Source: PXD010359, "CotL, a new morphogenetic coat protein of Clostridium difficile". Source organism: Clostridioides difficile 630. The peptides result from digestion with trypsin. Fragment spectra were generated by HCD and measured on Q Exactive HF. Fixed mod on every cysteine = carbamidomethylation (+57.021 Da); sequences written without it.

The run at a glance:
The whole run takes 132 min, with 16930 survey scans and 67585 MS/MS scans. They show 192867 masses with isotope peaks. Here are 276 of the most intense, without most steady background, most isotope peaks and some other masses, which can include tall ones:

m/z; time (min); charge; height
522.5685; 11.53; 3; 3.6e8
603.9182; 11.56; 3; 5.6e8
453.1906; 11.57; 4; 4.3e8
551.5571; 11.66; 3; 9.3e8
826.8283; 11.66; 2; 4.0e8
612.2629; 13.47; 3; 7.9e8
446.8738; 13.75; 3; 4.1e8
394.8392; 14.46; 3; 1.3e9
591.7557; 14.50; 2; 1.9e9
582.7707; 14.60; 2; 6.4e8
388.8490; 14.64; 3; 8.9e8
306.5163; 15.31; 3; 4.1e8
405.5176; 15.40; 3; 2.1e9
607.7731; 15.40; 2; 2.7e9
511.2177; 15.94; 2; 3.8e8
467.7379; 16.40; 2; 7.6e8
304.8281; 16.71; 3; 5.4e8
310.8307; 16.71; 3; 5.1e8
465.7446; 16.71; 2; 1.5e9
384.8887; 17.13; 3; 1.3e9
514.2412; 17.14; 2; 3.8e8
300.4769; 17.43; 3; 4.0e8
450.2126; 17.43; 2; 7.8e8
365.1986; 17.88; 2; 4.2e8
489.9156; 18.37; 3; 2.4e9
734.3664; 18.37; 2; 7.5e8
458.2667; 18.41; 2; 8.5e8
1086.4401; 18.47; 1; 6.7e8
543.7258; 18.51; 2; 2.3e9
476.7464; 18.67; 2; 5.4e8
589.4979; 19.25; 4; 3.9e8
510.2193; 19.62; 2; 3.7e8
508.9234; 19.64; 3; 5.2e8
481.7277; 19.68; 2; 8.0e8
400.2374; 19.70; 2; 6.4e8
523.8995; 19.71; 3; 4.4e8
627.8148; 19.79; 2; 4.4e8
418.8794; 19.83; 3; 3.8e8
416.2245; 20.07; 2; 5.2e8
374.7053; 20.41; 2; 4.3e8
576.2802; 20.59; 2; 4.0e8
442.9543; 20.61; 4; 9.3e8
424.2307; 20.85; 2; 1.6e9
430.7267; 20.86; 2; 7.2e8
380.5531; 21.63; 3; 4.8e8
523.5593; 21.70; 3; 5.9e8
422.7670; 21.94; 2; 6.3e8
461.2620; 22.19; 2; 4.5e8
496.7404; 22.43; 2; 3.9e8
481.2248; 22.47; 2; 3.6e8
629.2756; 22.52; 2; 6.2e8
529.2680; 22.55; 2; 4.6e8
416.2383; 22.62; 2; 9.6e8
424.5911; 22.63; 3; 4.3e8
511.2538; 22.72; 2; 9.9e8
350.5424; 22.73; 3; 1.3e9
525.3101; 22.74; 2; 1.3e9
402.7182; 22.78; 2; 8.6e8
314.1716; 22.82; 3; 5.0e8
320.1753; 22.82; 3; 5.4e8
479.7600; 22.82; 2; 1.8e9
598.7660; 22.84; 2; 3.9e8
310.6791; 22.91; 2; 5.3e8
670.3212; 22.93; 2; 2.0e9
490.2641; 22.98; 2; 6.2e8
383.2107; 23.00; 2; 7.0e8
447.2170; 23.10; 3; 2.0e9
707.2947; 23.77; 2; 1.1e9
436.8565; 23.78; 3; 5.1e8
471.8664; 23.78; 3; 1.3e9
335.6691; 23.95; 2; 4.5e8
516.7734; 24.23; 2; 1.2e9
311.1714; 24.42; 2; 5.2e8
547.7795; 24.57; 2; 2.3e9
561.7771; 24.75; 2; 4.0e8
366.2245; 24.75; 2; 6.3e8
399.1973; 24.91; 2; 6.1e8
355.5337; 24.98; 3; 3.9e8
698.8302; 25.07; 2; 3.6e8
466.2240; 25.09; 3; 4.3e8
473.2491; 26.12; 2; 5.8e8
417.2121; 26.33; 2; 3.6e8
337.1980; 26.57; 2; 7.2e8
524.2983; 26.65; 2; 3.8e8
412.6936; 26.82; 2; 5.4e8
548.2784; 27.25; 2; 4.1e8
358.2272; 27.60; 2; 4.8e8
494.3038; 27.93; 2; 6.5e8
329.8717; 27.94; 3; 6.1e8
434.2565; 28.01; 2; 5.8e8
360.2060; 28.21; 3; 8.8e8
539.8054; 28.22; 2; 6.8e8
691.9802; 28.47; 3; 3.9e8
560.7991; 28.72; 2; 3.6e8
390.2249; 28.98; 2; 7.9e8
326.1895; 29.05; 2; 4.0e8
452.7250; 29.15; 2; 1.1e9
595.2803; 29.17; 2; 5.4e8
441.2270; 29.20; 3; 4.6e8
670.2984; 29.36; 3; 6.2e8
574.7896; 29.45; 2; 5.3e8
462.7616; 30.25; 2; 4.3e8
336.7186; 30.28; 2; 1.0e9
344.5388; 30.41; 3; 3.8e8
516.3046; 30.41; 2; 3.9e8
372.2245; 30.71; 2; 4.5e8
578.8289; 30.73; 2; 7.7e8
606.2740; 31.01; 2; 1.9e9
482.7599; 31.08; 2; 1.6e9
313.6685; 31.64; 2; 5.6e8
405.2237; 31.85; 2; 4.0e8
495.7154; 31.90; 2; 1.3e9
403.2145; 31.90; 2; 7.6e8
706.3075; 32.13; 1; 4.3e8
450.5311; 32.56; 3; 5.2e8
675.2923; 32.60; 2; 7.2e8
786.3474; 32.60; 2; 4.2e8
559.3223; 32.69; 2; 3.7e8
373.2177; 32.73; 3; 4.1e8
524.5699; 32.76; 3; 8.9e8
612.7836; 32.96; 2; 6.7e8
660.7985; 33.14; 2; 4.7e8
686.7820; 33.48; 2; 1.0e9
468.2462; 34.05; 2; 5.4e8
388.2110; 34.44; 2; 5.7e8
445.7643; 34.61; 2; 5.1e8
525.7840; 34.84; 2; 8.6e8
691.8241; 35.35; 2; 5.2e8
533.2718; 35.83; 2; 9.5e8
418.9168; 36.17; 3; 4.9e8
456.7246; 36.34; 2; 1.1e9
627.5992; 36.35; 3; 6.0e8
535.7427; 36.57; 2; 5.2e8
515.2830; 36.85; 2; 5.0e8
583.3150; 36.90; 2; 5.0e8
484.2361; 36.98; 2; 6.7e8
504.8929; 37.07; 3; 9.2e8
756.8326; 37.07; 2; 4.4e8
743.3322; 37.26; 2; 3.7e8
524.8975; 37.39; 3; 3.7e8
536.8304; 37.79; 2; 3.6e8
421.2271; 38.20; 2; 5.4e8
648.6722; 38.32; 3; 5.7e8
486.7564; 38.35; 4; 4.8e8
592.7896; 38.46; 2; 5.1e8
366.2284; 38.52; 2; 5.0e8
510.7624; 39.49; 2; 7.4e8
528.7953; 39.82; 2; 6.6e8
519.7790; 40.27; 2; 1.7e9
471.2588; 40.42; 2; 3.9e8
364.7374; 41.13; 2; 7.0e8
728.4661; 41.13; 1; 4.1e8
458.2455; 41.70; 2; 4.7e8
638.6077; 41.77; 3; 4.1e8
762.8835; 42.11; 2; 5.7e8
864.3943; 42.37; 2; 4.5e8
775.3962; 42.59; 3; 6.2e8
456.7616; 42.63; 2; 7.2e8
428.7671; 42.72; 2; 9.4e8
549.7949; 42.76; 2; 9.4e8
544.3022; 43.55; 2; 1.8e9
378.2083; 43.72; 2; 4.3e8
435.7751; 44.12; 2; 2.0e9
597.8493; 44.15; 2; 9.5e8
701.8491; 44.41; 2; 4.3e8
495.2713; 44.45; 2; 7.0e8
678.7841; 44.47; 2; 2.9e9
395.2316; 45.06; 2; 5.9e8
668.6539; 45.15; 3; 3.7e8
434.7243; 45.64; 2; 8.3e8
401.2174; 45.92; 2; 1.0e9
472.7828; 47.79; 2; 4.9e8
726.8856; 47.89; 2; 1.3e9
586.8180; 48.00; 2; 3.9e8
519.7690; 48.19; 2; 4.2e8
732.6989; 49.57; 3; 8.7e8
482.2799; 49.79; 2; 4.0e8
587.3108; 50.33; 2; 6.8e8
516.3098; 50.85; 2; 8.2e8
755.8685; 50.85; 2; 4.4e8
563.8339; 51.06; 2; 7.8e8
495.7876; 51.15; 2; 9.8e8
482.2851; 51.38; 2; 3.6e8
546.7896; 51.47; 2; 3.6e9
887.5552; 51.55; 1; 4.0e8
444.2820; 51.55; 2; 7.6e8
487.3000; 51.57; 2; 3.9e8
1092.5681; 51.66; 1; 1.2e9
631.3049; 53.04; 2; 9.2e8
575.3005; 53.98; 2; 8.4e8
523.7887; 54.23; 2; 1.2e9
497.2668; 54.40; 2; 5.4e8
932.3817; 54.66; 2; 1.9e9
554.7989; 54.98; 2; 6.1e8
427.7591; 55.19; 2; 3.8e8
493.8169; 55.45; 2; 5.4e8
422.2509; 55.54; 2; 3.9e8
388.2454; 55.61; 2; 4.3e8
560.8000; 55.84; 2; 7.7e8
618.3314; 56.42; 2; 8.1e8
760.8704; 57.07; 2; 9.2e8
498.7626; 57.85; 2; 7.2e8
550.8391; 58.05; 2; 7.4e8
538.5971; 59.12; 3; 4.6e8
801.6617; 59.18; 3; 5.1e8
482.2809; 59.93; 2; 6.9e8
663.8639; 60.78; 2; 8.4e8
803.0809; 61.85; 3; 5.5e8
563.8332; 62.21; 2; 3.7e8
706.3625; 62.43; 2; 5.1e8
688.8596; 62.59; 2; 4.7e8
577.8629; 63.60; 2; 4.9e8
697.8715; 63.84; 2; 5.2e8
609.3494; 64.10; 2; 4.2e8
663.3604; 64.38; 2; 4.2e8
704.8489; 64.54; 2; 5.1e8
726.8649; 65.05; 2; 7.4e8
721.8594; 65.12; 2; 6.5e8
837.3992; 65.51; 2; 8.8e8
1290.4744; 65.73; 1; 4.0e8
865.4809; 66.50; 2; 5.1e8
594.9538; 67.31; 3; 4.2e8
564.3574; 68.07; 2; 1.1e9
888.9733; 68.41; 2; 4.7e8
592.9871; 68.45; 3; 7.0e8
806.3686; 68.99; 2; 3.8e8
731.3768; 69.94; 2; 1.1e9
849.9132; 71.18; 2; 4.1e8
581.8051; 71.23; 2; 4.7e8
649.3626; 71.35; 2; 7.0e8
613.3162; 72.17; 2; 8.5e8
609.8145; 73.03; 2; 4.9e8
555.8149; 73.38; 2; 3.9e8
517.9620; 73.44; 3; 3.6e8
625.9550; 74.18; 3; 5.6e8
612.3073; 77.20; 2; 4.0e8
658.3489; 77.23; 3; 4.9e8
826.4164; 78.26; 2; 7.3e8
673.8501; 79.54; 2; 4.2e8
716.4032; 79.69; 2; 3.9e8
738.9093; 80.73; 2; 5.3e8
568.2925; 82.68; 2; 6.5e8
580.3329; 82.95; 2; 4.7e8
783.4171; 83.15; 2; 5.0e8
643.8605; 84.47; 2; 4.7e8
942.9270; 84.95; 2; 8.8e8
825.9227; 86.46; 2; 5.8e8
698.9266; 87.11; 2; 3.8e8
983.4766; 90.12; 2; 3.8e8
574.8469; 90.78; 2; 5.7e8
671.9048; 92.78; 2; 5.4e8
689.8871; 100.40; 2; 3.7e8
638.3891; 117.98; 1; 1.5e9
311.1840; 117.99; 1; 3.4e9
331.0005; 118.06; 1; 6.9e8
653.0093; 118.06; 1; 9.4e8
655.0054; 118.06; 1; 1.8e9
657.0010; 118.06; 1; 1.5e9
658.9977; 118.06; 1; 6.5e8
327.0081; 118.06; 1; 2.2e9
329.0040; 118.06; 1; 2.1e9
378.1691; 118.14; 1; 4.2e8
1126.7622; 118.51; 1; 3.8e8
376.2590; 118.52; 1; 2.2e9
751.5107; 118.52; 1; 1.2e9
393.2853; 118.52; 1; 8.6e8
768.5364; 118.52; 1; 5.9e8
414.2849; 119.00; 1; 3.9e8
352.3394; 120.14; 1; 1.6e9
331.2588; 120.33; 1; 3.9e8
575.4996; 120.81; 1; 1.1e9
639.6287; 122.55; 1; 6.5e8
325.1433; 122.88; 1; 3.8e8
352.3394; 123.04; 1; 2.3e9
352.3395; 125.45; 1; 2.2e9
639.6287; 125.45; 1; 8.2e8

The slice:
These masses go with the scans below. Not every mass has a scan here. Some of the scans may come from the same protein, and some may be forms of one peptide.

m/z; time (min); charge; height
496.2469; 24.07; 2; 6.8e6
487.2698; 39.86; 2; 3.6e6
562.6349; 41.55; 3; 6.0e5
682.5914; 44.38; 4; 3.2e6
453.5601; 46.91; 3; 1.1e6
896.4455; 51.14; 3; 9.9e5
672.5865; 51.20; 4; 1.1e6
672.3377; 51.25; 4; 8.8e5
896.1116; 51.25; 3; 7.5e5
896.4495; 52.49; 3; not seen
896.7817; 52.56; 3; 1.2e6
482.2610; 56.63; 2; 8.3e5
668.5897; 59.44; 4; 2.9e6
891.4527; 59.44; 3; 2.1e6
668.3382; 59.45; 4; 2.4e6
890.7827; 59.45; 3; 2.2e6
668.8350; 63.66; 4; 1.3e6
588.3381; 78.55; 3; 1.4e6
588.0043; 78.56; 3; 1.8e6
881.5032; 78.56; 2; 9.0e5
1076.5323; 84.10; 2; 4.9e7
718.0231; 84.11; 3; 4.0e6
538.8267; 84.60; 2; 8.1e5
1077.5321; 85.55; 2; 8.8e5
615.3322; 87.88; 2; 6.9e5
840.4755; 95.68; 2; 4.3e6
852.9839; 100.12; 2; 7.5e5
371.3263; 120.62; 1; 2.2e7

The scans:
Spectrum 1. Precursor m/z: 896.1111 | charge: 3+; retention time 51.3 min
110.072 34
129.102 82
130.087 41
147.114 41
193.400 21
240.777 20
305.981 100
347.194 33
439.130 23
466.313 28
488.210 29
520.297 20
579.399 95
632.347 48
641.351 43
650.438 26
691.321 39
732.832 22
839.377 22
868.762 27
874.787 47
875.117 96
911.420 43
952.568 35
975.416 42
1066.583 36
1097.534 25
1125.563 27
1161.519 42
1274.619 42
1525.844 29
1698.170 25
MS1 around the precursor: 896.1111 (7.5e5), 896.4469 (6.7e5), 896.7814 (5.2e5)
Peak identities:
  110.072 immonium H
  129.102 y1-18
  130.087 y1-17
  147.114 y1
  347.194 y3
  466.313 b4
  488.210 y8^2
  579.399 b5
  632.347 b13-18^2
  641.351 b13^2
  650.438 b6
  691.321 y6
  874.787 p-64^3
  875.117 p-64^3 M+1
  911.420 y16^2
  952.568 b10
  975.416 y8
  1066.583 b11
  1097.534 b21-17^2
  1161.519 y10
  1274.619 y11
  1525.844 b15
Peptide: RIPVIAGTGSNNTMLSVHM[+15.9949]SQEAEK
Conf.: confident

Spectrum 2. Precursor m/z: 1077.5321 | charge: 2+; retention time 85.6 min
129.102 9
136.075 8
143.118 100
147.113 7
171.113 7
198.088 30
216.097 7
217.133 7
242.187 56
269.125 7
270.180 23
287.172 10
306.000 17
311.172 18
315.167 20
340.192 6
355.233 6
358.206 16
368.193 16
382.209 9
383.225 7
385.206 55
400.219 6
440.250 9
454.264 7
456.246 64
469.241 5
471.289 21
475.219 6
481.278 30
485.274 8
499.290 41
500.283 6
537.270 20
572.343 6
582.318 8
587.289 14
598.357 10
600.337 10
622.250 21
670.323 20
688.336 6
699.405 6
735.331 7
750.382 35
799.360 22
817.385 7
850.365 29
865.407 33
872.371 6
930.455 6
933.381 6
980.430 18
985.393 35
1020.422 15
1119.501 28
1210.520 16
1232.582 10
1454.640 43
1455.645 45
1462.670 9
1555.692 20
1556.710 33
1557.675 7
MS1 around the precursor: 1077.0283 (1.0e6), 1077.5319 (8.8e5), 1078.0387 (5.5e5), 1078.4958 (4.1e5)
Peak identities:
  129.102 y1-18
  147.113 y1
  198.088 b3-18
  216.097 b3
  287.172 a4
  315.167 b4
  355.233 int(AVAL)
  368.193 b5-18
  475.219 int(PFTE)
  481.278 b6-18
  499.290 b6
  537.270 y4
  598.357 b7
  699.405 b8
  750.382 y6
  865.407 y7
  980.430 y8
  1210.520 y10
  1454.640 y12
  1455.645 y12 M+1
  1555.692 y13
Peptide: GSAVALVTPFTEDN[+0.9840]NVNFEK with an M+1 precursor
Conf.: probable

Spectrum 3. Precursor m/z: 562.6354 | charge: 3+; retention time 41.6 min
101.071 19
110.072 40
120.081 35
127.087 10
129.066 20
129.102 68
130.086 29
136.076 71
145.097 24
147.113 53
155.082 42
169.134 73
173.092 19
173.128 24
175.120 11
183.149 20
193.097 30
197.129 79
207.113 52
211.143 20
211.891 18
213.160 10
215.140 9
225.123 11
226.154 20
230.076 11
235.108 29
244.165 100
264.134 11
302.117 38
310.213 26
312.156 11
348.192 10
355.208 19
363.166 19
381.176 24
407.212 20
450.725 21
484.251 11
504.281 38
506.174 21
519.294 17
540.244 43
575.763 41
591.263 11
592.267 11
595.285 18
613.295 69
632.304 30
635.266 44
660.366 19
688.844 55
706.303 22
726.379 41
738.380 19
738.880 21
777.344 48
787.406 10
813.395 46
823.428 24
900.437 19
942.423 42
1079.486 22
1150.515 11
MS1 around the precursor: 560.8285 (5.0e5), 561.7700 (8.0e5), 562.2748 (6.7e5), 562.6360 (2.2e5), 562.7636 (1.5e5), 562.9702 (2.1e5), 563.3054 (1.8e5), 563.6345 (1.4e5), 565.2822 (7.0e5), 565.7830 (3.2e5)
Peak identities:
  110.072 immonium H
  175.120 y1
  183.149 a2
  211.143 b2
  310.213 b3
  540.244 y8^2
  575.763 y9^2
  632.304 y10^2
  688.844 y11^2
  738.380 y12^2
  738.880 y12^2 M+1
  942.423 y7
  1079.486 y8
  1150.515 y9
Peptide: LPVLIAHECNHNIR
Conf.: confident

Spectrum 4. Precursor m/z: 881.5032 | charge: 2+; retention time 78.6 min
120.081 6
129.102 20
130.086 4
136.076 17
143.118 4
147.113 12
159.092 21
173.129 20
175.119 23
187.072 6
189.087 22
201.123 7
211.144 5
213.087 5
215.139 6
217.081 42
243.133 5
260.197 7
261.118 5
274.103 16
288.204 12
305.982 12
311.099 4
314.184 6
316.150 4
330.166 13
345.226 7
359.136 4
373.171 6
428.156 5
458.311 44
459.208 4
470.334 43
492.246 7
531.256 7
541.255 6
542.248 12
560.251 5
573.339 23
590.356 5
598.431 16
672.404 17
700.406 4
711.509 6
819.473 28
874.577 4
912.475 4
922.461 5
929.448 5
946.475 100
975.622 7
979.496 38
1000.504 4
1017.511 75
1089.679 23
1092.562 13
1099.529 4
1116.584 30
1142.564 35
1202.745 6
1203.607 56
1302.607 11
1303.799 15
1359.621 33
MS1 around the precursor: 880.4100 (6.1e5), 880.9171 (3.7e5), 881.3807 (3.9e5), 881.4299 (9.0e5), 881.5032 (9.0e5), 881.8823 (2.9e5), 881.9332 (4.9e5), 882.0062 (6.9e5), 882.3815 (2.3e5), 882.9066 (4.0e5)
Peak identities:
  129.102 y1-18
  130.086 y1-17
  136.076 immonium Y
  147.113 y1
  189.087 a2
  217.081 b2
  260.197 y2
  330.166 b3
  459.208 b4
  470.334 y4
  492.246 int(LNTY)
  542.248 b5-18
  560.251 b5
  598.431 y5
  711.509 y6
  874.577 y7
  975.622 y8
  1089.679 y9
  1202.745 y10
  1303.799 y11
Peptide: TDIETLNTYIKPIIK
Conf.: confident

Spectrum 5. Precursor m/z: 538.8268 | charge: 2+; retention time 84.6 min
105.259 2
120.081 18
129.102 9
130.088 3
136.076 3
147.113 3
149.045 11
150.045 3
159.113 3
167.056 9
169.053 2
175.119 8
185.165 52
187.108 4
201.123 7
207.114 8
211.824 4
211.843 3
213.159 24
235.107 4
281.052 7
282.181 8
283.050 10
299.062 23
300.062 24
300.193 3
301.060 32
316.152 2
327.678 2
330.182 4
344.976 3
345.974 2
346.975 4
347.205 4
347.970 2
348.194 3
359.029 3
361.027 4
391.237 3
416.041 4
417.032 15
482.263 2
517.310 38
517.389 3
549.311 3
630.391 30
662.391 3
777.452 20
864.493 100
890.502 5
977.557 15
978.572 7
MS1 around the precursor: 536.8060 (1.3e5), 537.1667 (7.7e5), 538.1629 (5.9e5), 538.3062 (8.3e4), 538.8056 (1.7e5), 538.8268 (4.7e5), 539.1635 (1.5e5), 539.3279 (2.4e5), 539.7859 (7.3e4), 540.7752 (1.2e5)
Peak identities:
  120.081 immonium F
  175.119 y1
  185.165 a2
  201.123 int(LS)
  207.114 int(SF-28)
  213.159 b2
  235.107 int(SF)
  282.181 b3-18
  300.193 b3
  330.182 y3-17
  347.205 y3
  348.194 int(LSF)
  517.310 y5
  630.391 y6
  777.452 y7
  864.493 y8
Peptide: VLSFLGLATR
Conf.: confident

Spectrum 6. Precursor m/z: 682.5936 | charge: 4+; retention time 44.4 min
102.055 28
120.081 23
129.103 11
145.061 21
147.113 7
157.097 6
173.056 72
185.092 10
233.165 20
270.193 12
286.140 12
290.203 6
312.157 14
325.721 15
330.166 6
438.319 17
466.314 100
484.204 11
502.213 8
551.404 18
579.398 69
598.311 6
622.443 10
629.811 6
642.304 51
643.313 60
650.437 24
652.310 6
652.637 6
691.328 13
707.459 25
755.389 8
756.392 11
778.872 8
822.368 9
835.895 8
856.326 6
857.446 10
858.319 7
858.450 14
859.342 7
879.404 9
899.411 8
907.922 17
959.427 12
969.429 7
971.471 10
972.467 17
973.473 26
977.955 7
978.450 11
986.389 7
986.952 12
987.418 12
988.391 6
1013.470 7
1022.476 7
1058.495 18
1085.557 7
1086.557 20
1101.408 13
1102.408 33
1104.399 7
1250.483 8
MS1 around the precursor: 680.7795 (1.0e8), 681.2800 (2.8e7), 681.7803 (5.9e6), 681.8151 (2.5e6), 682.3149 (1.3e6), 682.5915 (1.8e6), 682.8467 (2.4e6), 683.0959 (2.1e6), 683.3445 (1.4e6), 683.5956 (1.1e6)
Peak identities: none
Peptide: no peptide assigned

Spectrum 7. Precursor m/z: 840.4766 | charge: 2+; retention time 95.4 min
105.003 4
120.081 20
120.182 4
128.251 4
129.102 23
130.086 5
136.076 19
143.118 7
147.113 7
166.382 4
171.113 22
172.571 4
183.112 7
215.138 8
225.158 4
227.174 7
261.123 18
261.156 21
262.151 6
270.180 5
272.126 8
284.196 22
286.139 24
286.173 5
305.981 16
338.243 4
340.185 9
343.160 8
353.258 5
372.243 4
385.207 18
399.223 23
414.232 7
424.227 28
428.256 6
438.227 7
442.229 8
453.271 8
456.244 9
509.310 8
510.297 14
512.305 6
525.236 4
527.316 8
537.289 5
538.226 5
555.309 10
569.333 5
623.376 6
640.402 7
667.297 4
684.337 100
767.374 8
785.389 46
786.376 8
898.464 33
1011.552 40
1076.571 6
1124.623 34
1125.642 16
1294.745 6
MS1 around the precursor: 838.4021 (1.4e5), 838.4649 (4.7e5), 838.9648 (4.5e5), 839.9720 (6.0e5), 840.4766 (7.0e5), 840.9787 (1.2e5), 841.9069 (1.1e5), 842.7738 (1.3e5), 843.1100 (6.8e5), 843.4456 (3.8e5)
Peak identities:
  129.102 y1-18
  130.086 y1-17
  136.076 immonium Y
  143.118 a2
  147.113 y1
  171.113 b2
  215.138 int(IT)
  227.174 int(LL)
  261.123 int(PY)
  261.156 y2
  270.180 b3
  272.126 int(GVD)
  284.196 int(GLL)
  286.139 int(DGL)
  385.207 b4
  399.223 int(DGLL)
  414.232 a5
  442.229 b5
  525.236 int(TPYY)
  527.316 a6
  538.226 int(PYYN)
  555.309 b6
  667.297 y5-17
  684.337 y5
  767.374 y6-18
  785.389 y6
  898.464 y7
  1011.552 y8
  1124.623 y9
  1294.745 y11
Peptide: LGVDGLLIITPYYNK with an M+1 precursor
Conf.: confident

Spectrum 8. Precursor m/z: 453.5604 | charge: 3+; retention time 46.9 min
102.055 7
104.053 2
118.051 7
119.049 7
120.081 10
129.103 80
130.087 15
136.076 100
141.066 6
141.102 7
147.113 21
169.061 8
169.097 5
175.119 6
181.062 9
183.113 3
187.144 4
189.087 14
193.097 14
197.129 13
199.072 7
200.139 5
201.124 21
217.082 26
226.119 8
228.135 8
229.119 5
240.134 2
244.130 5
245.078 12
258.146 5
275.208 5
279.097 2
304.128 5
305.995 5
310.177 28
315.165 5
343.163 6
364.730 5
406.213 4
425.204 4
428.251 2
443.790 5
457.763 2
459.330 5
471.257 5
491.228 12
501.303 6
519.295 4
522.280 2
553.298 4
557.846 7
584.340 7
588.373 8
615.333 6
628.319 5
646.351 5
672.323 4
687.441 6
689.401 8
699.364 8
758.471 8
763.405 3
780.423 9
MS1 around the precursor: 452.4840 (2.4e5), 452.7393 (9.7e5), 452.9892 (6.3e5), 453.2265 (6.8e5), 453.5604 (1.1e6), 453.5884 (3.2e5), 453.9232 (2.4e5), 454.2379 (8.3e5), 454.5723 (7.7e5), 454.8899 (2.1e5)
Peak identities:
  102.055 a1
  129.103 y1-18
  130.087 y1-17
  136.076 immonium Y
  147.113 y1
  169.061 b2-18
  310.177 y2
  343.163 int(DLN)
  425.204 y3
  471.257 int(NIKD)
  553.298 y4
  763.405 y6-17
  780.423 y6
Peptide: EGYDLNIKDYK with an M+1 precursor
Conf.: confident

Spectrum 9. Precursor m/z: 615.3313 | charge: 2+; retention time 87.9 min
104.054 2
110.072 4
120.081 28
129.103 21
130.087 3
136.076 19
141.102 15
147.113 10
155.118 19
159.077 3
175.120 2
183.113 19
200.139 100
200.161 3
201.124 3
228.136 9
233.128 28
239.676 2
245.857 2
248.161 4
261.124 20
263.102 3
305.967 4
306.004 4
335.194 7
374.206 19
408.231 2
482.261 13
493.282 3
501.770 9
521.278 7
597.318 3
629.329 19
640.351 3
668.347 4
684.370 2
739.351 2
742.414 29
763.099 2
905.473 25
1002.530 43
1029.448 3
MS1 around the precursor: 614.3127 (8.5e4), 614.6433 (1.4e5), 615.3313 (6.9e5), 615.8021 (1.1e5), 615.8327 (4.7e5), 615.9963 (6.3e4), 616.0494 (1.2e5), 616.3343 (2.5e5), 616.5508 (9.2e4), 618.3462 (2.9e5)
Peak identities:
  120.081 immonium F
  129.103 y1-18
  130.087 y1-17
  136.076 immonium Y
  147.113 y1
  200.139 a2
  228.136 b2
  233.128 int(PY-28)
  248.161 y2
  261.124 int(PY)
  335.194 y3
  374.206 int(IPY)
  408.231 int(LFF)
  482.261 y4
  501.770 y8^2
  521.278 int(PYLF)
  629.329 y5
  668.347 int(PYLFF)
  742.414 y6
  905.473 y7
  1002.530 y8
Peptide: NIPYLFFSTK
Conf.: confident

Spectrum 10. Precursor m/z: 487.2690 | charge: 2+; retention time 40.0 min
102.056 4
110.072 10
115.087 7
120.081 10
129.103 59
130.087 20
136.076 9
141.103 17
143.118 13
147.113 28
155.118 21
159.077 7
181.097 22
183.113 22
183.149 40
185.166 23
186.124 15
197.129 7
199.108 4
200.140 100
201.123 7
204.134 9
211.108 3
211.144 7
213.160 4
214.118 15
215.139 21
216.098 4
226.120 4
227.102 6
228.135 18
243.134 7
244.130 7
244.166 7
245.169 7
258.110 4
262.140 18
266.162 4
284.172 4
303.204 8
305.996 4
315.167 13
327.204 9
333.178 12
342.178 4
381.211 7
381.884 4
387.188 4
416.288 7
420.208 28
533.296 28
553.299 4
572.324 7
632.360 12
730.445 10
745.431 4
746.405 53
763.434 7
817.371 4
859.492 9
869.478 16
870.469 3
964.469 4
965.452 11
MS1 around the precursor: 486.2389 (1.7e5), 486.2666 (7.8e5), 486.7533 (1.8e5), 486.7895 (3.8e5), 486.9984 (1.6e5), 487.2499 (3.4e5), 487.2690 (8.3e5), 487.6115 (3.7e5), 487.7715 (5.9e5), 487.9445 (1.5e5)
Peak identities:
  129.103 y1-18
  130.087 y1-17
  147.113 y1
  159.077 int(SA)
  183.113 int(LS-18)
  185.166 int(VL-28)
  186.124 int(NV-28)
  200.140 a2
  201.123 int(LS)
  211.108 b2-17
  213.160 int(VL)
  214.118 int(NV)
  228.135 b2
  244.130 y2-18
  262.140 y2
  315.167 y3-18
  327.204 int(INV)
  333.178 y3
  342.178 b3
  387.188 int(LSAD)
  420.208 y4
  533.296 y5
  632.360 y6
  746.405 y7
  859.492 y8
Peptide: NINVLSADK
Conf.: confident

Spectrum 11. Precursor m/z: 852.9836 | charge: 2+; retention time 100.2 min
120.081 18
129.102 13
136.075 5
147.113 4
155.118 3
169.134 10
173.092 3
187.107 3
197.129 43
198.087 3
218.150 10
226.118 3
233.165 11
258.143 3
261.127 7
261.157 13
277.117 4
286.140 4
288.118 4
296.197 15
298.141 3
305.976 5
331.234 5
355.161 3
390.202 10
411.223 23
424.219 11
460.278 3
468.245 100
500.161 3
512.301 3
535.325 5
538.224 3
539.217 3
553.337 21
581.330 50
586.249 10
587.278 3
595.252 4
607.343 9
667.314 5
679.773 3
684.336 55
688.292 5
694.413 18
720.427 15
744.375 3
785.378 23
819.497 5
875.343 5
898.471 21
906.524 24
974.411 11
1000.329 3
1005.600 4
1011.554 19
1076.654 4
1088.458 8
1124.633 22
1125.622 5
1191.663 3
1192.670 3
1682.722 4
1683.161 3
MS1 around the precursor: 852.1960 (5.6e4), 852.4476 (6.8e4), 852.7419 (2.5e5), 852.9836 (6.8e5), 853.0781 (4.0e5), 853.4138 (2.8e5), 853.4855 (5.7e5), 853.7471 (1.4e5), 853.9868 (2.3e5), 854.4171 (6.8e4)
Peak identities:
  129.102 y1-18
  136.075 immonium Y
  147.113 y1
  169.134 a2
  197.129 b2
  261.157 y2
  286.140 int(DGL)
  296.197 b3
  411.223 b4
  424.219 y3
  468.245 b5
  553.337 a6
  581.330 b6
  587.278 y4
  667.314 y5-17
  684.336 y5
  694.413 b7
  785.378 y6
  898.471 y7
  1011.554 y8
  1124.633 y9
Peptide: [+26.0157]-LGVDGLLIITPYYNK
Conf.: probable

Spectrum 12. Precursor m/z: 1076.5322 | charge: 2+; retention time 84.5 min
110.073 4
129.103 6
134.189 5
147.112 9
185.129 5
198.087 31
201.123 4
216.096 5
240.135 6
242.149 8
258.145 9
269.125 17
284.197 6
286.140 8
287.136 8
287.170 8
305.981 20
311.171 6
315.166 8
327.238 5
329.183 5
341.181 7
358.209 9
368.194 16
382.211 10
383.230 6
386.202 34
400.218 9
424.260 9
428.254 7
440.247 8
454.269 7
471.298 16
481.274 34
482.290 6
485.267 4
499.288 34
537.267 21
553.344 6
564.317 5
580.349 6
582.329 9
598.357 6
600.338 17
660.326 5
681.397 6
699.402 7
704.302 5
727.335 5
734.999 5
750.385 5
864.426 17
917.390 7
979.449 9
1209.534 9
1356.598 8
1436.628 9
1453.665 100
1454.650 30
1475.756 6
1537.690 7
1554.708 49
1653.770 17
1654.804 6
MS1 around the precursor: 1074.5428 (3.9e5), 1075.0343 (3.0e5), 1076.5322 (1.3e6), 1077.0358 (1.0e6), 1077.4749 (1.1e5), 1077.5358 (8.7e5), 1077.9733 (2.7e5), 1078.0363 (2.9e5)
Peak identities:
  129.103 y1-18
  147.112 y1
  185.129 int(AL)
  198.087 b3-18
  201.123 int(VT)
  216.096 b3
  242.149 int(AVA)
  258.145 y2-18
  284.197 int(VAL)
  287.170 a4
  315.166 b4
  329.183 int(SAVA)
  358.209 a5
  368.194 b5-18
  386.202 b5
  481.274 b6-18
  499.288 b6
  537.267 y4
  580.349 b7-18
  598.357 b7
  681.397 b8-18
  699.402 b8
  727.335 y12^2
  750.385 y6
  864.426 y7
  979.449 y8
  1209.534 y10
  1356.598 y11
  1436.628 y12-17
  1453.665 y12
  1537.690 y13-17
  1554.708 y13
  1653.770 y14
Peptide: GSAVALVTPFTEDNNVNFEK
Conf.: confident

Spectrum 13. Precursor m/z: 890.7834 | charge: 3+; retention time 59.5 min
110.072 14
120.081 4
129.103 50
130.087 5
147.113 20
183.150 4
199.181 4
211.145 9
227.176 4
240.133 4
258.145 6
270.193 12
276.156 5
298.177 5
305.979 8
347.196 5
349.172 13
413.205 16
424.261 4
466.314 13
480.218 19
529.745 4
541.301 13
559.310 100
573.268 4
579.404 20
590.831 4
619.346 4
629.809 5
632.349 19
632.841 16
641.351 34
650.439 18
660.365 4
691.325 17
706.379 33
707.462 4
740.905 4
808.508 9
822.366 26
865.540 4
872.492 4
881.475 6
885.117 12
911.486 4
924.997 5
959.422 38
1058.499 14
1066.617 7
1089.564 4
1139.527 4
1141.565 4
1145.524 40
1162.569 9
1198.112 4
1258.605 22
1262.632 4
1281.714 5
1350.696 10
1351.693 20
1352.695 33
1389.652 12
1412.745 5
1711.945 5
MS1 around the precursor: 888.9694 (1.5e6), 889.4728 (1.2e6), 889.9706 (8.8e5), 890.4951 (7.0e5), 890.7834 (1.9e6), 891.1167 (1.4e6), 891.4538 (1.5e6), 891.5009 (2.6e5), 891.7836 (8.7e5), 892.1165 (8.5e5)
Relative to scan 1, the neutral mass is about 15.98 Da lighter. The peaks in common include that scan's b4, b5, b6, b13^2, y1, y3 and y6. Shifted by that mass, divided by the ion's charge: that scan's y8 to 959.422, y8^2 to 480.218, y10 to 1145.524.
Peak identities:
  110.072 immonium H
  129.103 y1-18
  130.087 y1-17
  147.113 y1
  183.150 int(IP-28)
  211.145 int(IP)
  258.145 y2-18
  270.193 b2
  276.156 y2
  347.196 y3
  424.261 b9-18^2
  466.314 b4
  480.218 y8^2
  529.745 y9^2
  573.268 y10^2
  579.404 b5
  590.831 b12^2
  629.809 y11^2
  632.349 b13-18^2
  632.841 b13-17^2
  641.351 b13^2
  650.439 b6
  691.325 y6
  707.462 b7
  808.508 b8
  822.366 y7
  865.540 b9
  885.117 p-17^3
  924.997 b18^2
  959.422 y8
  1058.499 y9
  1066.617 b11
  1089.564 b21-17^2
  1145.524 y10
  1162.569 b22^2
  1198.112 b23^2
  1258.605 y11
  1262.632 b24^2
  1281.714 b13
  1389.652 y12
  1412.745 b14
  1711.945 b17
Peptide: RIPVIAGTGSNNTMLSVHMSQEAEK
Conf.: confident

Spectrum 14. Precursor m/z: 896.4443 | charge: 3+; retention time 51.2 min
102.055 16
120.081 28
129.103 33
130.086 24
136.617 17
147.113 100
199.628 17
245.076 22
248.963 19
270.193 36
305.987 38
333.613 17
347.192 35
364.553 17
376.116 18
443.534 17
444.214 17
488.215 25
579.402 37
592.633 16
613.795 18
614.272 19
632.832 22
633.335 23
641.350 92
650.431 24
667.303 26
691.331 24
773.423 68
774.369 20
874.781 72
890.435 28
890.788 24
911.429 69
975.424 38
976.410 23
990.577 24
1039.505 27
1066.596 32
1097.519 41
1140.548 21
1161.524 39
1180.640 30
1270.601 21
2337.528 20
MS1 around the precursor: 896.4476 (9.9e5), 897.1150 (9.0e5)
Peak identities:
  102.055 immonium E
  129.103 y1-18
  130.086 y1-17
  147.113 y1
  270.193 b2
  347.192 y3
  488.215 y8^2
  579.402 b5
  632.832 b13-17^2
  633.335 b13-17^2 M+1
  641.350 b13^2
  650.431 b6
  691.331 y6
  774.369 y7-64
  874.781 p-64^3
  890.435 p-17^3
  975.424 y8
  1066.596 b11
  1097.519 y10-64
  1161.524 y10
  1180.640 b12
  1270.601 b24^2
Peptide: RIPVIAGTGSNNTMLSVHM[+15.9949]SQEAEK with an M+1 precursor
Conf.: probable

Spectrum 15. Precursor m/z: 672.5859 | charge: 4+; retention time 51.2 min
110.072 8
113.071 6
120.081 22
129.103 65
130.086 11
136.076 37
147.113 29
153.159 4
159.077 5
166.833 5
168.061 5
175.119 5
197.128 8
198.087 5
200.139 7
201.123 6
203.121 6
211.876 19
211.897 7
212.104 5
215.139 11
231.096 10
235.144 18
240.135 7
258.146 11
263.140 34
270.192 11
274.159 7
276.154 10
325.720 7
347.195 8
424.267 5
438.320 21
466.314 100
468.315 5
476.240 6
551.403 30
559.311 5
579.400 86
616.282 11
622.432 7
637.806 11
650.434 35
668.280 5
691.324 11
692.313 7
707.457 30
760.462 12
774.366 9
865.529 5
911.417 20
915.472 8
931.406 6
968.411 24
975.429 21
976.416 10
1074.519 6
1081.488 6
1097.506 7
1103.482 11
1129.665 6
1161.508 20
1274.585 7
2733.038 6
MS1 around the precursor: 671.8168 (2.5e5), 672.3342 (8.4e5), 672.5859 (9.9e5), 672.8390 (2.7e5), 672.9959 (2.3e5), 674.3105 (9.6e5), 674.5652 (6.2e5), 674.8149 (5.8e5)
Peak identities:
  110.072 immonium H
  129.103 y1-18
  130.086 y1-17
  147.113 y1
  159.077 int(GT)
  175.119 b3-18^2
  197.128 int(PV)
  201.123 int(LS)
  258.146 y2-18
  270.192 b2
  276.154 y2
  325.720 b6^2
  347.195 y3
  424.267 b9-18^2
  438.320 a4
  466.314 b4
  476.240 y4
  551.403 a5
  579.400 b5
  637.806 y11^2
  650.434 b6
  691.324 y6
  707.457 b7
  774.366 y7-64
  865.529 b9
  911.417 y16^2
  931.406 y17-17^2
  975.429 y8
  1161.508 y10
  1274.585 y11
Peptide: RIPVIAGTGSNNTMLSVHM[+15.9949]SQEAEK with an M+1 precursor
Conf.: probable
Competing matches: RIPVIAGTGSNN[+0.9840]TMLSVHM[+15.9949]SQEAEK, unlikely; RIPVIAGTGSN[+0.9840]NTMLSVHM[+15.9949]SQEAEK, unlikely
Deamidation and a 13C precursor both add about 1 Da.

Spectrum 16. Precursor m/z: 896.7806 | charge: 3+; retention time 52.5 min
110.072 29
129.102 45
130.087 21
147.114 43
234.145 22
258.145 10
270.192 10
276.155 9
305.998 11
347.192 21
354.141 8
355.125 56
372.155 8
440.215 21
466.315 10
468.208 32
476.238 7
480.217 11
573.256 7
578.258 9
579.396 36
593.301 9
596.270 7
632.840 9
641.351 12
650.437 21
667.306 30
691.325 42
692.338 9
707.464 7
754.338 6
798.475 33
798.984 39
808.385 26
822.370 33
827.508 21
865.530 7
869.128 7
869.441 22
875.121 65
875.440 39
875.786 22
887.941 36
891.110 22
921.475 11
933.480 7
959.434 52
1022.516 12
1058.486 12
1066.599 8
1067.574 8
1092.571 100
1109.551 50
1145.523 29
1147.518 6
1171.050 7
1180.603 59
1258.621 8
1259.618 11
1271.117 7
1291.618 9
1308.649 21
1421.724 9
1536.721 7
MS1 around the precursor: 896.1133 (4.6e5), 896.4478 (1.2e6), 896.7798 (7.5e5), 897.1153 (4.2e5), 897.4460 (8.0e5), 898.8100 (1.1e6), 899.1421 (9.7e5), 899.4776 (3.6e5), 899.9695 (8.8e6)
Peak identities:
  110.072 immonium H
  129.102 y1-18
  130.087 y1-17
  147.114 y1
  258.145 y2-18
  270.192 b2
  276.155 y2
  347.192 y3
  466.315 b4
  476.238 y4
  480.217 y8^2
  573.256 y10^2
  579.396 b5
  632.840 b13-17^2
  641.351 b13^2
  650.437 b6
  691.325 y6
  707.464 b7
  822.370 y7
  865.530 b9
  959.434 y8
  1058.486 y9
  1066.599 b11
  1145.523 y10
  1258.621 y11
  1259.618 y11 M+1
Peptide: RIPVIAGTGSNNTM[+15.9949]LSVHMSQEAEK with an M+2 precursor
Conf.: probable

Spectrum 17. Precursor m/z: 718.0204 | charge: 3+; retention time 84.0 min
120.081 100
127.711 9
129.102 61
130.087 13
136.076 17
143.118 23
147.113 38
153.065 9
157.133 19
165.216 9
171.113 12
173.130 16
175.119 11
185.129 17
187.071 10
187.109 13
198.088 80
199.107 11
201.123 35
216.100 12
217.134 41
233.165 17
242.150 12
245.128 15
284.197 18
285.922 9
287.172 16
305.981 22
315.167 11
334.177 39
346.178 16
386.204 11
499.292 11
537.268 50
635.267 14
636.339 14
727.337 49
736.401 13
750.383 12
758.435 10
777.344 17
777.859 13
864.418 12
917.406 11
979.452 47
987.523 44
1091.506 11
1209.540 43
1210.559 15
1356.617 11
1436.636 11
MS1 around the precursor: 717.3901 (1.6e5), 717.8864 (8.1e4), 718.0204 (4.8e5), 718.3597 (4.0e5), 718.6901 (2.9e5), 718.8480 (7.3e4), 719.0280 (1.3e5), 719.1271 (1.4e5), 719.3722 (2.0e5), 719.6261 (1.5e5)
Same neutral mass as scan 12, at another charge. Recurring here: scan 12's y1, y4, y6, y7, y8, y10, y11 and y12^2.
Peak identities:
  120.081 immonium F
  129.102 y1-18
  130.087 y1-17
  143.118 int(AV-28)
  147.113 y1
  157.133 int(AL-28)
  171.113 int(AV)
  173.130 int(VT-28)
  185.129 int(AL)
  198.088 b3-18
  199.107 int(TP)
  201.123 int(VT)
  216.100 b3
  217.134 int(PF-28)
  242.150 int(AVA)
  245.128 int(PF)
  284.197 int(VAL)
  287.172 a4
  315.167 b4
  346.178 int(TPF)
  386.204 b5
  499.292 b6
  537.268 y4
  636.339 y5
  727.337 y12^2
  750.383 y6
  777.859 y13^2
  864.418 y7
  979.452 y8
  1209.540 y10
  1356.617 y11
  1436.636 y12-17
Peptide: GSAVALVTPFTEDNNVNFEK
Conf.: confident

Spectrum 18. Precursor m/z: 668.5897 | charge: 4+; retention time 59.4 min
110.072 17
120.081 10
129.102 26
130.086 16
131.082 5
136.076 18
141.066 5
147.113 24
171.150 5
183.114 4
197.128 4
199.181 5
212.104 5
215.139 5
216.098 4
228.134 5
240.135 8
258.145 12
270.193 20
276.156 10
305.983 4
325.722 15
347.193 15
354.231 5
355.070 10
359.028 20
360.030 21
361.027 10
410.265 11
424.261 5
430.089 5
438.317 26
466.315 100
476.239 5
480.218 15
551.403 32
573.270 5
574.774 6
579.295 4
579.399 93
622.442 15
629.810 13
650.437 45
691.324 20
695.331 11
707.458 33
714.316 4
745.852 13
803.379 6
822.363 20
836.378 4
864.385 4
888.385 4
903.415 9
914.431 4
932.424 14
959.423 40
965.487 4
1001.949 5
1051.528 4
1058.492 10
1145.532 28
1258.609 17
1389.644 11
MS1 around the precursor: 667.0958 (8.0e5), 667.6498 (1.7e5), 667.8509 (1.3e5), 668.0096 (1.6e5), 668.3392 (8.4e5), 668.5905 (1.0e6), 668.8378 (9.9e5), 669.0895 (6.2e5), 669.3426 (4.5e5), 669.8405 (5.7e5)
Peak identities:
  110.072 immonium H
  129.102 y1-18
  130.086 y1-17
  147.113 y1
  197.128 int(PV)
  216.098 int(NT)
  258.145 y2-18
  270.193 b2
  276.156 y2
  325.722 b6^2
  347.193 y3
  354.231 b7^2
  424.261 b9-18^2
  438.317 a4
  466.315 b4
  476.239 y4
  480.218 y8^2
  551.403 a5
  573.270 y10^2
  579.399 b5
  622.442 a6
  629.810 y11^2
  650.437 b6
  691.324 y6
  695.331 y12^2
  707.458 b7
  745.852 y13^2
  822.363 y7
  903.415 y16^2
  959.423 y8
  1001.949 y19-18^2
  1058.492 y9
  1145.532 y10
  1258.609 y11
  1389.644 y12
Peptide: RIPVIAGTGSNNTMLSVHMSQEAEK with an M+1 precursor
Conf.: probable

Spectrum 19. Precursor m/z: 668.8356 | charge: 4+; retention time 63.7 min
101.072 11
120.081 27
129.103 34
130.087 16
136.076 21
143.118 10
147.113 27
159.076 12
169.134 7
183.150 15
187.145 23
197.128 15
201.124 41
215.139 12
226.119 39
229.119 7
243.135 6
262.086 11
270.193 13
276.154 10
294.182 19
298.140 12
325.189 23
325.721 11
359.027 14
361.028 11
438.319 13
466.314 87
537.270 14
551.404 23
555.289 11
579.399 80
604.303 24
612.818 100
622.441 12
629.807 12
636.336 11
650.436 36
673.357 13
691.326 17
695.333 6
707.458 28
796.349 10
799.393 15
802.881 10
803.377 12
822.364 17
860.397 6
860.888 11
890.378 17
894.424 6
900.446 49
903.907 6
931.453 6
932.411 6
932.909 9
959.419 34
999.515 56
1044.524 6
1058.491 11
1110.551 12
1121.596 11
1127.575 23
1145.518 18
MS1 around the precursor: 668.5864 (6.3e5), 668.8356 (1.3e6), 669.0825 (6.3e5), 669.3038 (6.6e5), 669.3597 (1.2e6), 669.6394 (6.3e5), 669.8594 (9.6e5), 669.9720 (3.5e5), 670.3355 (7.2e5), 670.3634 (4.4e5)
Peak identities:
  101.072 immonium Q
  129.103 y1-18
  130.087 y1-17
  147.113 y1
  270.193 b2
  276.154 y2
  325.721 b6^2
  438.319 a4
  466.314 b4
  551.404 a5
  579.399 b5
  604.303 y5
  622.441 a6
  629.807 y11^2
  650.436 b6
  691.326 y6
  695.333 y12^2
  707.458 b7
  799.393 b23^3
  802.881 y14^2
  803.377 y14^2 M+1
  822.364 y7
  860.397 y15^2
  903.907 y16^2
  932.411 y17^2
  932.909 y17^2 M+1
  959.419 y8
  1058.491 y9
  1145.518 y10
Peptide: RIPVIAGTGSN[+0.9840]NTMLSVHMSQEAEK with an M+1 precursor
Conf.: possible
Competing matches: RIPVIAGTGSNN[+0.9840]TMLSVHMSQEAEK with an M+1 precursor, unlikely

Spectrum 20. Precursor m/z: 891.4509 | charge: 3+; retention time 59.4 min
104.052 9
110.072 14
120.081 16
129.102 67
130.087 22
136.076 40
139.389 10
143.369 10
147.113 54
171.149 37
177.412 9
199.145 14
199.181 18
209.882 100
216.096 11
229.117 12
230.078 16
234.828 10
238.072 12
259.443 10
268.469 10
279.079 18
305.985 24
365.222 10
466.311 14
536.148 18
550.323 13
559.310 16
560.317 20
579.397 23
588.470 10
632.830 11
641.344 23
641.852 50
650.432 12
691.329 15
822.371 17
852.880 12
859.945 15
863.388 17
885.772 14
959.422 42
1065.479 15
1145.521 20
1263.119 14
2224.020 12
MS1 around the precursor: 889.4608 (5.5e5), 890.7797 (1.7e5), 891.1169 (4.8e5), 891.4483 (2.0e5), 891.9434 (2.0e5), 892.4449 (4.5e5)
Peak identities:
  104.052 immonium M
  110.072 immonium H
  129.102 y1-18
  130.087 y1-17
  147.113 y1
  216.096 int(GTG)
  466.311 b4
  579.397 b5
  632.830 b13-17^2
  641.344 b13^2
  650.432 b6
  691.329 y6
  822.371 y7
  959.422 y8
  1145.521 y10
Peptide: RIPVIAGTGSNNTMLSVHMSQEAEK with an M+2 precursor
Conf.: probable

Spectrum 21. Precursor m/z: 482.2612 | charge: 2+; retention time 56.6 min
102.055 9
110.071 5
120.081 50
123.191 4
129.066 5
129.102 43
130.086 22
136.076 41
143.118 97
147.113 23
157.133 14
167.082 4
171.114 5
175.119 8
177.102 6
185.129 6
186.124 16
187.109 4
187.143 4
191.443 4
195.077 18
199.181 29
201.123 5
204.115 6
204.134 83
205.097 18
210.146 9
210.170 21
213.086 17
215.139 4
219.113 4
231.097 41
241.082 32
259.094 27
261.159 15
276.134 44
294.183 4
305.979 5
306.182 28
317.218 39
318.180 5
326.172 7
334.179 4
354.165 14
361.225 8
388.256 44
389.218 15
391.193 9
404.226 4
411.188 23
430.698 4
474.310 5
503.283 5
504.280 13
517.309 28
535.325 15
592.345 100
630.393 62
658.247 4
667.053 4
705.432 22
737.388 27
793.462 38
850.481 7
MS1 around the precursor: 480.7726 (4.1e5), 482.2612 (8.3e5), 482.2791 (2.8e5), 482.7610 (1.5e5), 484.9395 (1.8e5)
Peak identities:
  102.055 a1
  120.081 immonium F
  129.102 y1-18
  130.086 y1-17
  143.118 int(IG-28)
  147.113 y1
  157.133 int(AI-28)
  171.114 int(IG)
  177.102 int(GF-28)
  185.129 int(AI)
  186.124 y2-18
  187.109 y2-17
  204.134 y2
  205.097 int(GF)
  219.113 int(FA)
  231.097 a2
  241.082 b2-18
  259.094 b2
  276.134 int(GFA)
  317.218 y3
  318.180 int(IGF)
  354.165 b3-18
  388.256 y4
  389.218 int(IGFA)
  411.188 b4-18
  535.325 y5
  592.345 y6
  705.432 y7
Peptide: EEIGFAIGK
Conf.: confident

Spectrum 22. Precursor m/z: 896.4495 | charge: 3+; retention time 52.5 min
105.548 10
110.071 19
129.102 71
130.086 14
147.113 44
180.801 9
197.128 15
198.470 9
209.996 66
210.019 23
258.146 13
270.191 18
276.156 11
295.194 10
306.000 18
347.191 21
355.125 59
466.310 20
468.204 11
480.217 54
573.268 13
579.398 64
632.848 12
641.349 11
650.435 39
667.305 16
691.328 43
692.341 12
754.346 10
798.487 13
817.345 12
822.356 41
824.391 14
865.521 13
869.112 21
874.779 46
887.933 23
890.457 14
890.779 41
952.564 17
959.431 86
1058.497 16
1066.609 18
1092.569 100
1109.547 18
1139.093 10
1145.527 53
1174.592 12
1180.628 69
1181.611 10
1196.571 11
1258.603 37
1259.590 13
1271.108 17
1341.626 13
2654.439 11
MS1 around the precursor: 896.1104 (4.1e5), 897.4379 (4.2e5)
Peak identities:
  110.071 immonium H
  129.102 y1-18
  130.086 y1-17
  147.113 y1
  197.128 int(PV)
  258.146 y2-18
  270.191 b2
  276.156 y2
  347.191 y3
  466.310 b4
  480.217 y8^2
  573.268 y10^2
  579.398 b5
  632.848 b13-17^2
  641.349 b13^2
  650.435 b6
  691.328 y6
  822.356 y7
  865.521 b9
  874.779 p-64^3
  952.564 b10
  959.431 y8
  1058.497 y9
  1066.609 b11
  1145.527 y10
  1180.628 b12
  1258.603 y11
Peptide: RIPVIAGTGSNNTM[+15.9949]LSVHMSQEAEK with an M+1 precursor
Conf.: confident

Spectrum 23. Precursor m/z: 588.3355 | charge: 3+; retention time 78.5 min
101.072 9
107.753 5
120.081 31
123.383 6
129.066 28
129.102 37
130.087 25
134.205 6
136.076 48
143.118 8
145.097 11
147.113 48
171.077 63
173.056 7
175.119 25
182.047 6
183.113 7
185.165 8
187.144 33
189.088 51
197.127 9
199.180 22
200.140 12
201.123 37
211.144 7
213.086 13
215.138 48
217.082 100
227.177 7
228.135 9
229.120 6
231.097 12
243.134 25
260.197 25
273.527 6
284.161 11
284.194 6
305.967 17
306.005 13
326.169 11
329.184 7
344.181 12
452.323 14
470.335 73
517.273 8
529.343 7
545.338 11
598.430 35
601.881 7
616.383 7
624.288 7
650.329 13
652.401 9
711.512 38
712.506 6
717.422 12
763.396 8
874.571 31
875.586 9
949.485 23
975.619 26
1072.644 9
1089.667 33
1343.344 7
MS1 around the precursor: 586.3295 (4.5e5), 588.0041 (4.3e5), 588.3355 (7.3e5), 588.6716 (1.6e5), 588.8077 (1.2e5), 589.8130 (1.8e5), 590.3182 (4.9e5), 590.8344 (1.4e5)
Peak identities:
  129.102 y1-18
  130.087 y1-17
  136.076 immonium Y
  147.113 y1
  187.144 y3^2
  189.088 a2
  197.127 int(TL-18)
  199.180 int(II-28)
  200.140 int(LN-28)
  201.123 int(DI-28)
  211.144 int(PI)
  213.086 int(ET-18)
  215.138 int(TL)
  217.082 b2
  227.177 int(II)
  228.135 int(LN)
  229.120 int(DI)
  231.097 int(ET)
  243.134 int(IE)
  260.197 y2
  326.169 int(IET-18)
  329.184 int(TLN)
  344.181 int(IET)
  452.323 y4-18
  470.335 y4
  545.338 y9^2
  598.430 y5
  601.881 y10^2
  652.401 y11^2
  711.512 y6
  874.571 y7
  975.619 y8
  1072.644 y9-17
  1089.667 y9
Peptide: TDIETLNTYIKPIIK with an M+1 precursor
Conf.: probable

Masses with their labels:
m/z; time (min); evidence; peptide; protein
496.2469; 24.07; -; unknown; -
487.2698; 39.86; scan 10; NINVLSADK; DUF2268 domain-containing protein (Q181L7)
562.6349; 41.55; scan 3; LPVLIAHECNHNIR; DUF2268 domain-containing protein (Q181L7)
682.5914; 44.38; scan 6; unknown; -
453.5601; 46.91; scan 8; EGYDLNIKDYK with an M+1 precursor; DUF2268 domain-containing protein (Q181L7)
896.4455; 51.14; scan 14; RIPVIAGTGSNNTMLSVHM[+15.9949]SQEAEK with an M+1 precursor; dapA2
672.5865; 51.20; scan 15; RIPVIAGTGSNNTMLSVHM[+15.9949]SQEAEK with an M+1 precursor; dapA2
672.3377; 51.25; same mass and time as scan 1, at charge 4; RIPVIAGTGSNNTMLSVHM[+15.9949]SQEAEK; dapA2
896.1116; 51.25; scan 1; RIPVIAGTGSNNTMLSVHM[+15.9949]SQEAEK; dapA2
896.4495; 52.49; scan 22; RIPVIAGTGSNNTM[+15.9949]LSVHMSQEAEK with an M+1 precursor; dapA2
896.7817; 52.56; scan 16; RIPVIAGTGSNNTM[+15.9949]LSVHMSQEAEK with an M+2 precursor; dapA2
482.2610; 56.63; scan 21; EEIGFAIGK; Ribosomal protein L7Ae/L30e/S12e/Gadd45 (Q18BH0)
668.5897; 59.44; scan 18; RIPVIAGTGSNNTMLSVHMSQEAEK with an M+1 precursor; dapA2
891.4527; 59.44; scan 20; RIPVIAGTGSNNTMLSVHMSQEAEK with an M+2 precursor; dapA2
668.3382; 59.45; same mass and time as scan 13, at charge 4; RIPVIAGTGSNNTMLSVHMSQEAEK; dapA2
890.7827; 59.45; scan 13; RIPVIAGTGSNNTMLSVHMSQEAEK; dapA2
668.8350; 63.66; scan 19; RIPVIAGTGSN[+0.9840]NTMLSVHMSQEAEK with an M+1 precursor (uncertain); dapA2
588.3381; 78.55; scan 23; TDIETLNTYIKPIIK with an M+1 precursor; DUF2268 domain-containing protein (Q181L7)
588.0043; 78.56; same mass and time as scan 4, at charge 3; TDIETLNTYIKPIIK; DUF2268 domain-containing protein (Q181L7)
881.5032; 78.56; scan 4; TDIETLNTYIKPIIK; DUF2268 domain-containing protein (Q181L7)
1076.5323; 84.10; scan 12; GSAVALVTPFTEDNNVNFEK; dapA2
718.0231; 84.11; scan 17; GSAVALVTPFTEDNNVNFEK; dapA2
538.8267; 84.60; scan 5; VLSFLGLATR; Ribosomal protein L7Ae/L30e/S12e/Gadd45 (Q18BH0)
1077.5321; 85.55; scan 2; GSAVALVTPFTEDN[+0.9840]NVNFEK with an M+1 precursor; dapA2
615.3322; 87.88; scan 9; NIPYLFFSTK; Ribosomal protein L7Ae/L30e/S12e/Gadd45 (Q18BH0)
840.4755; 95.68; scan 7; LGVDGLLIITPYYNK with an M+1 precursor; dapA2
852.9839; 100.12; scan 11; [+26.0157]-LGVDGLLIITPYYNK; dapA2
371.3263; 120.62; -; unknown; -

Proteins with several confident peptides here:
- Scans 1, 2, 7, 11, 12, 13, 14, 15, 16, 17, 18, 19, 20 and 22: 3 peptides of 4-hydroxy-tetrahydrodipicolinate synthase (dapA2, Q17ZW8). These scans cover residues 5-24 and 71-110 of its 293 residues.
- Scans 3, 4, 8, 10 and 23: 4 peptides of DUF2268 domain-containing protein (CD630_36170, Q181L7). These scans cover residues 81-89, 108-118, 161-174 and 216-230 of its 305 residues.
- Scans 5, 9 and 21: 3 peptides of Ribosomal protein L7Ae/L30e/S12e/Gadd45 (CD630_13080, Q18BH0). These scans cover residues 8-17 and 62-80 of its 103 residues.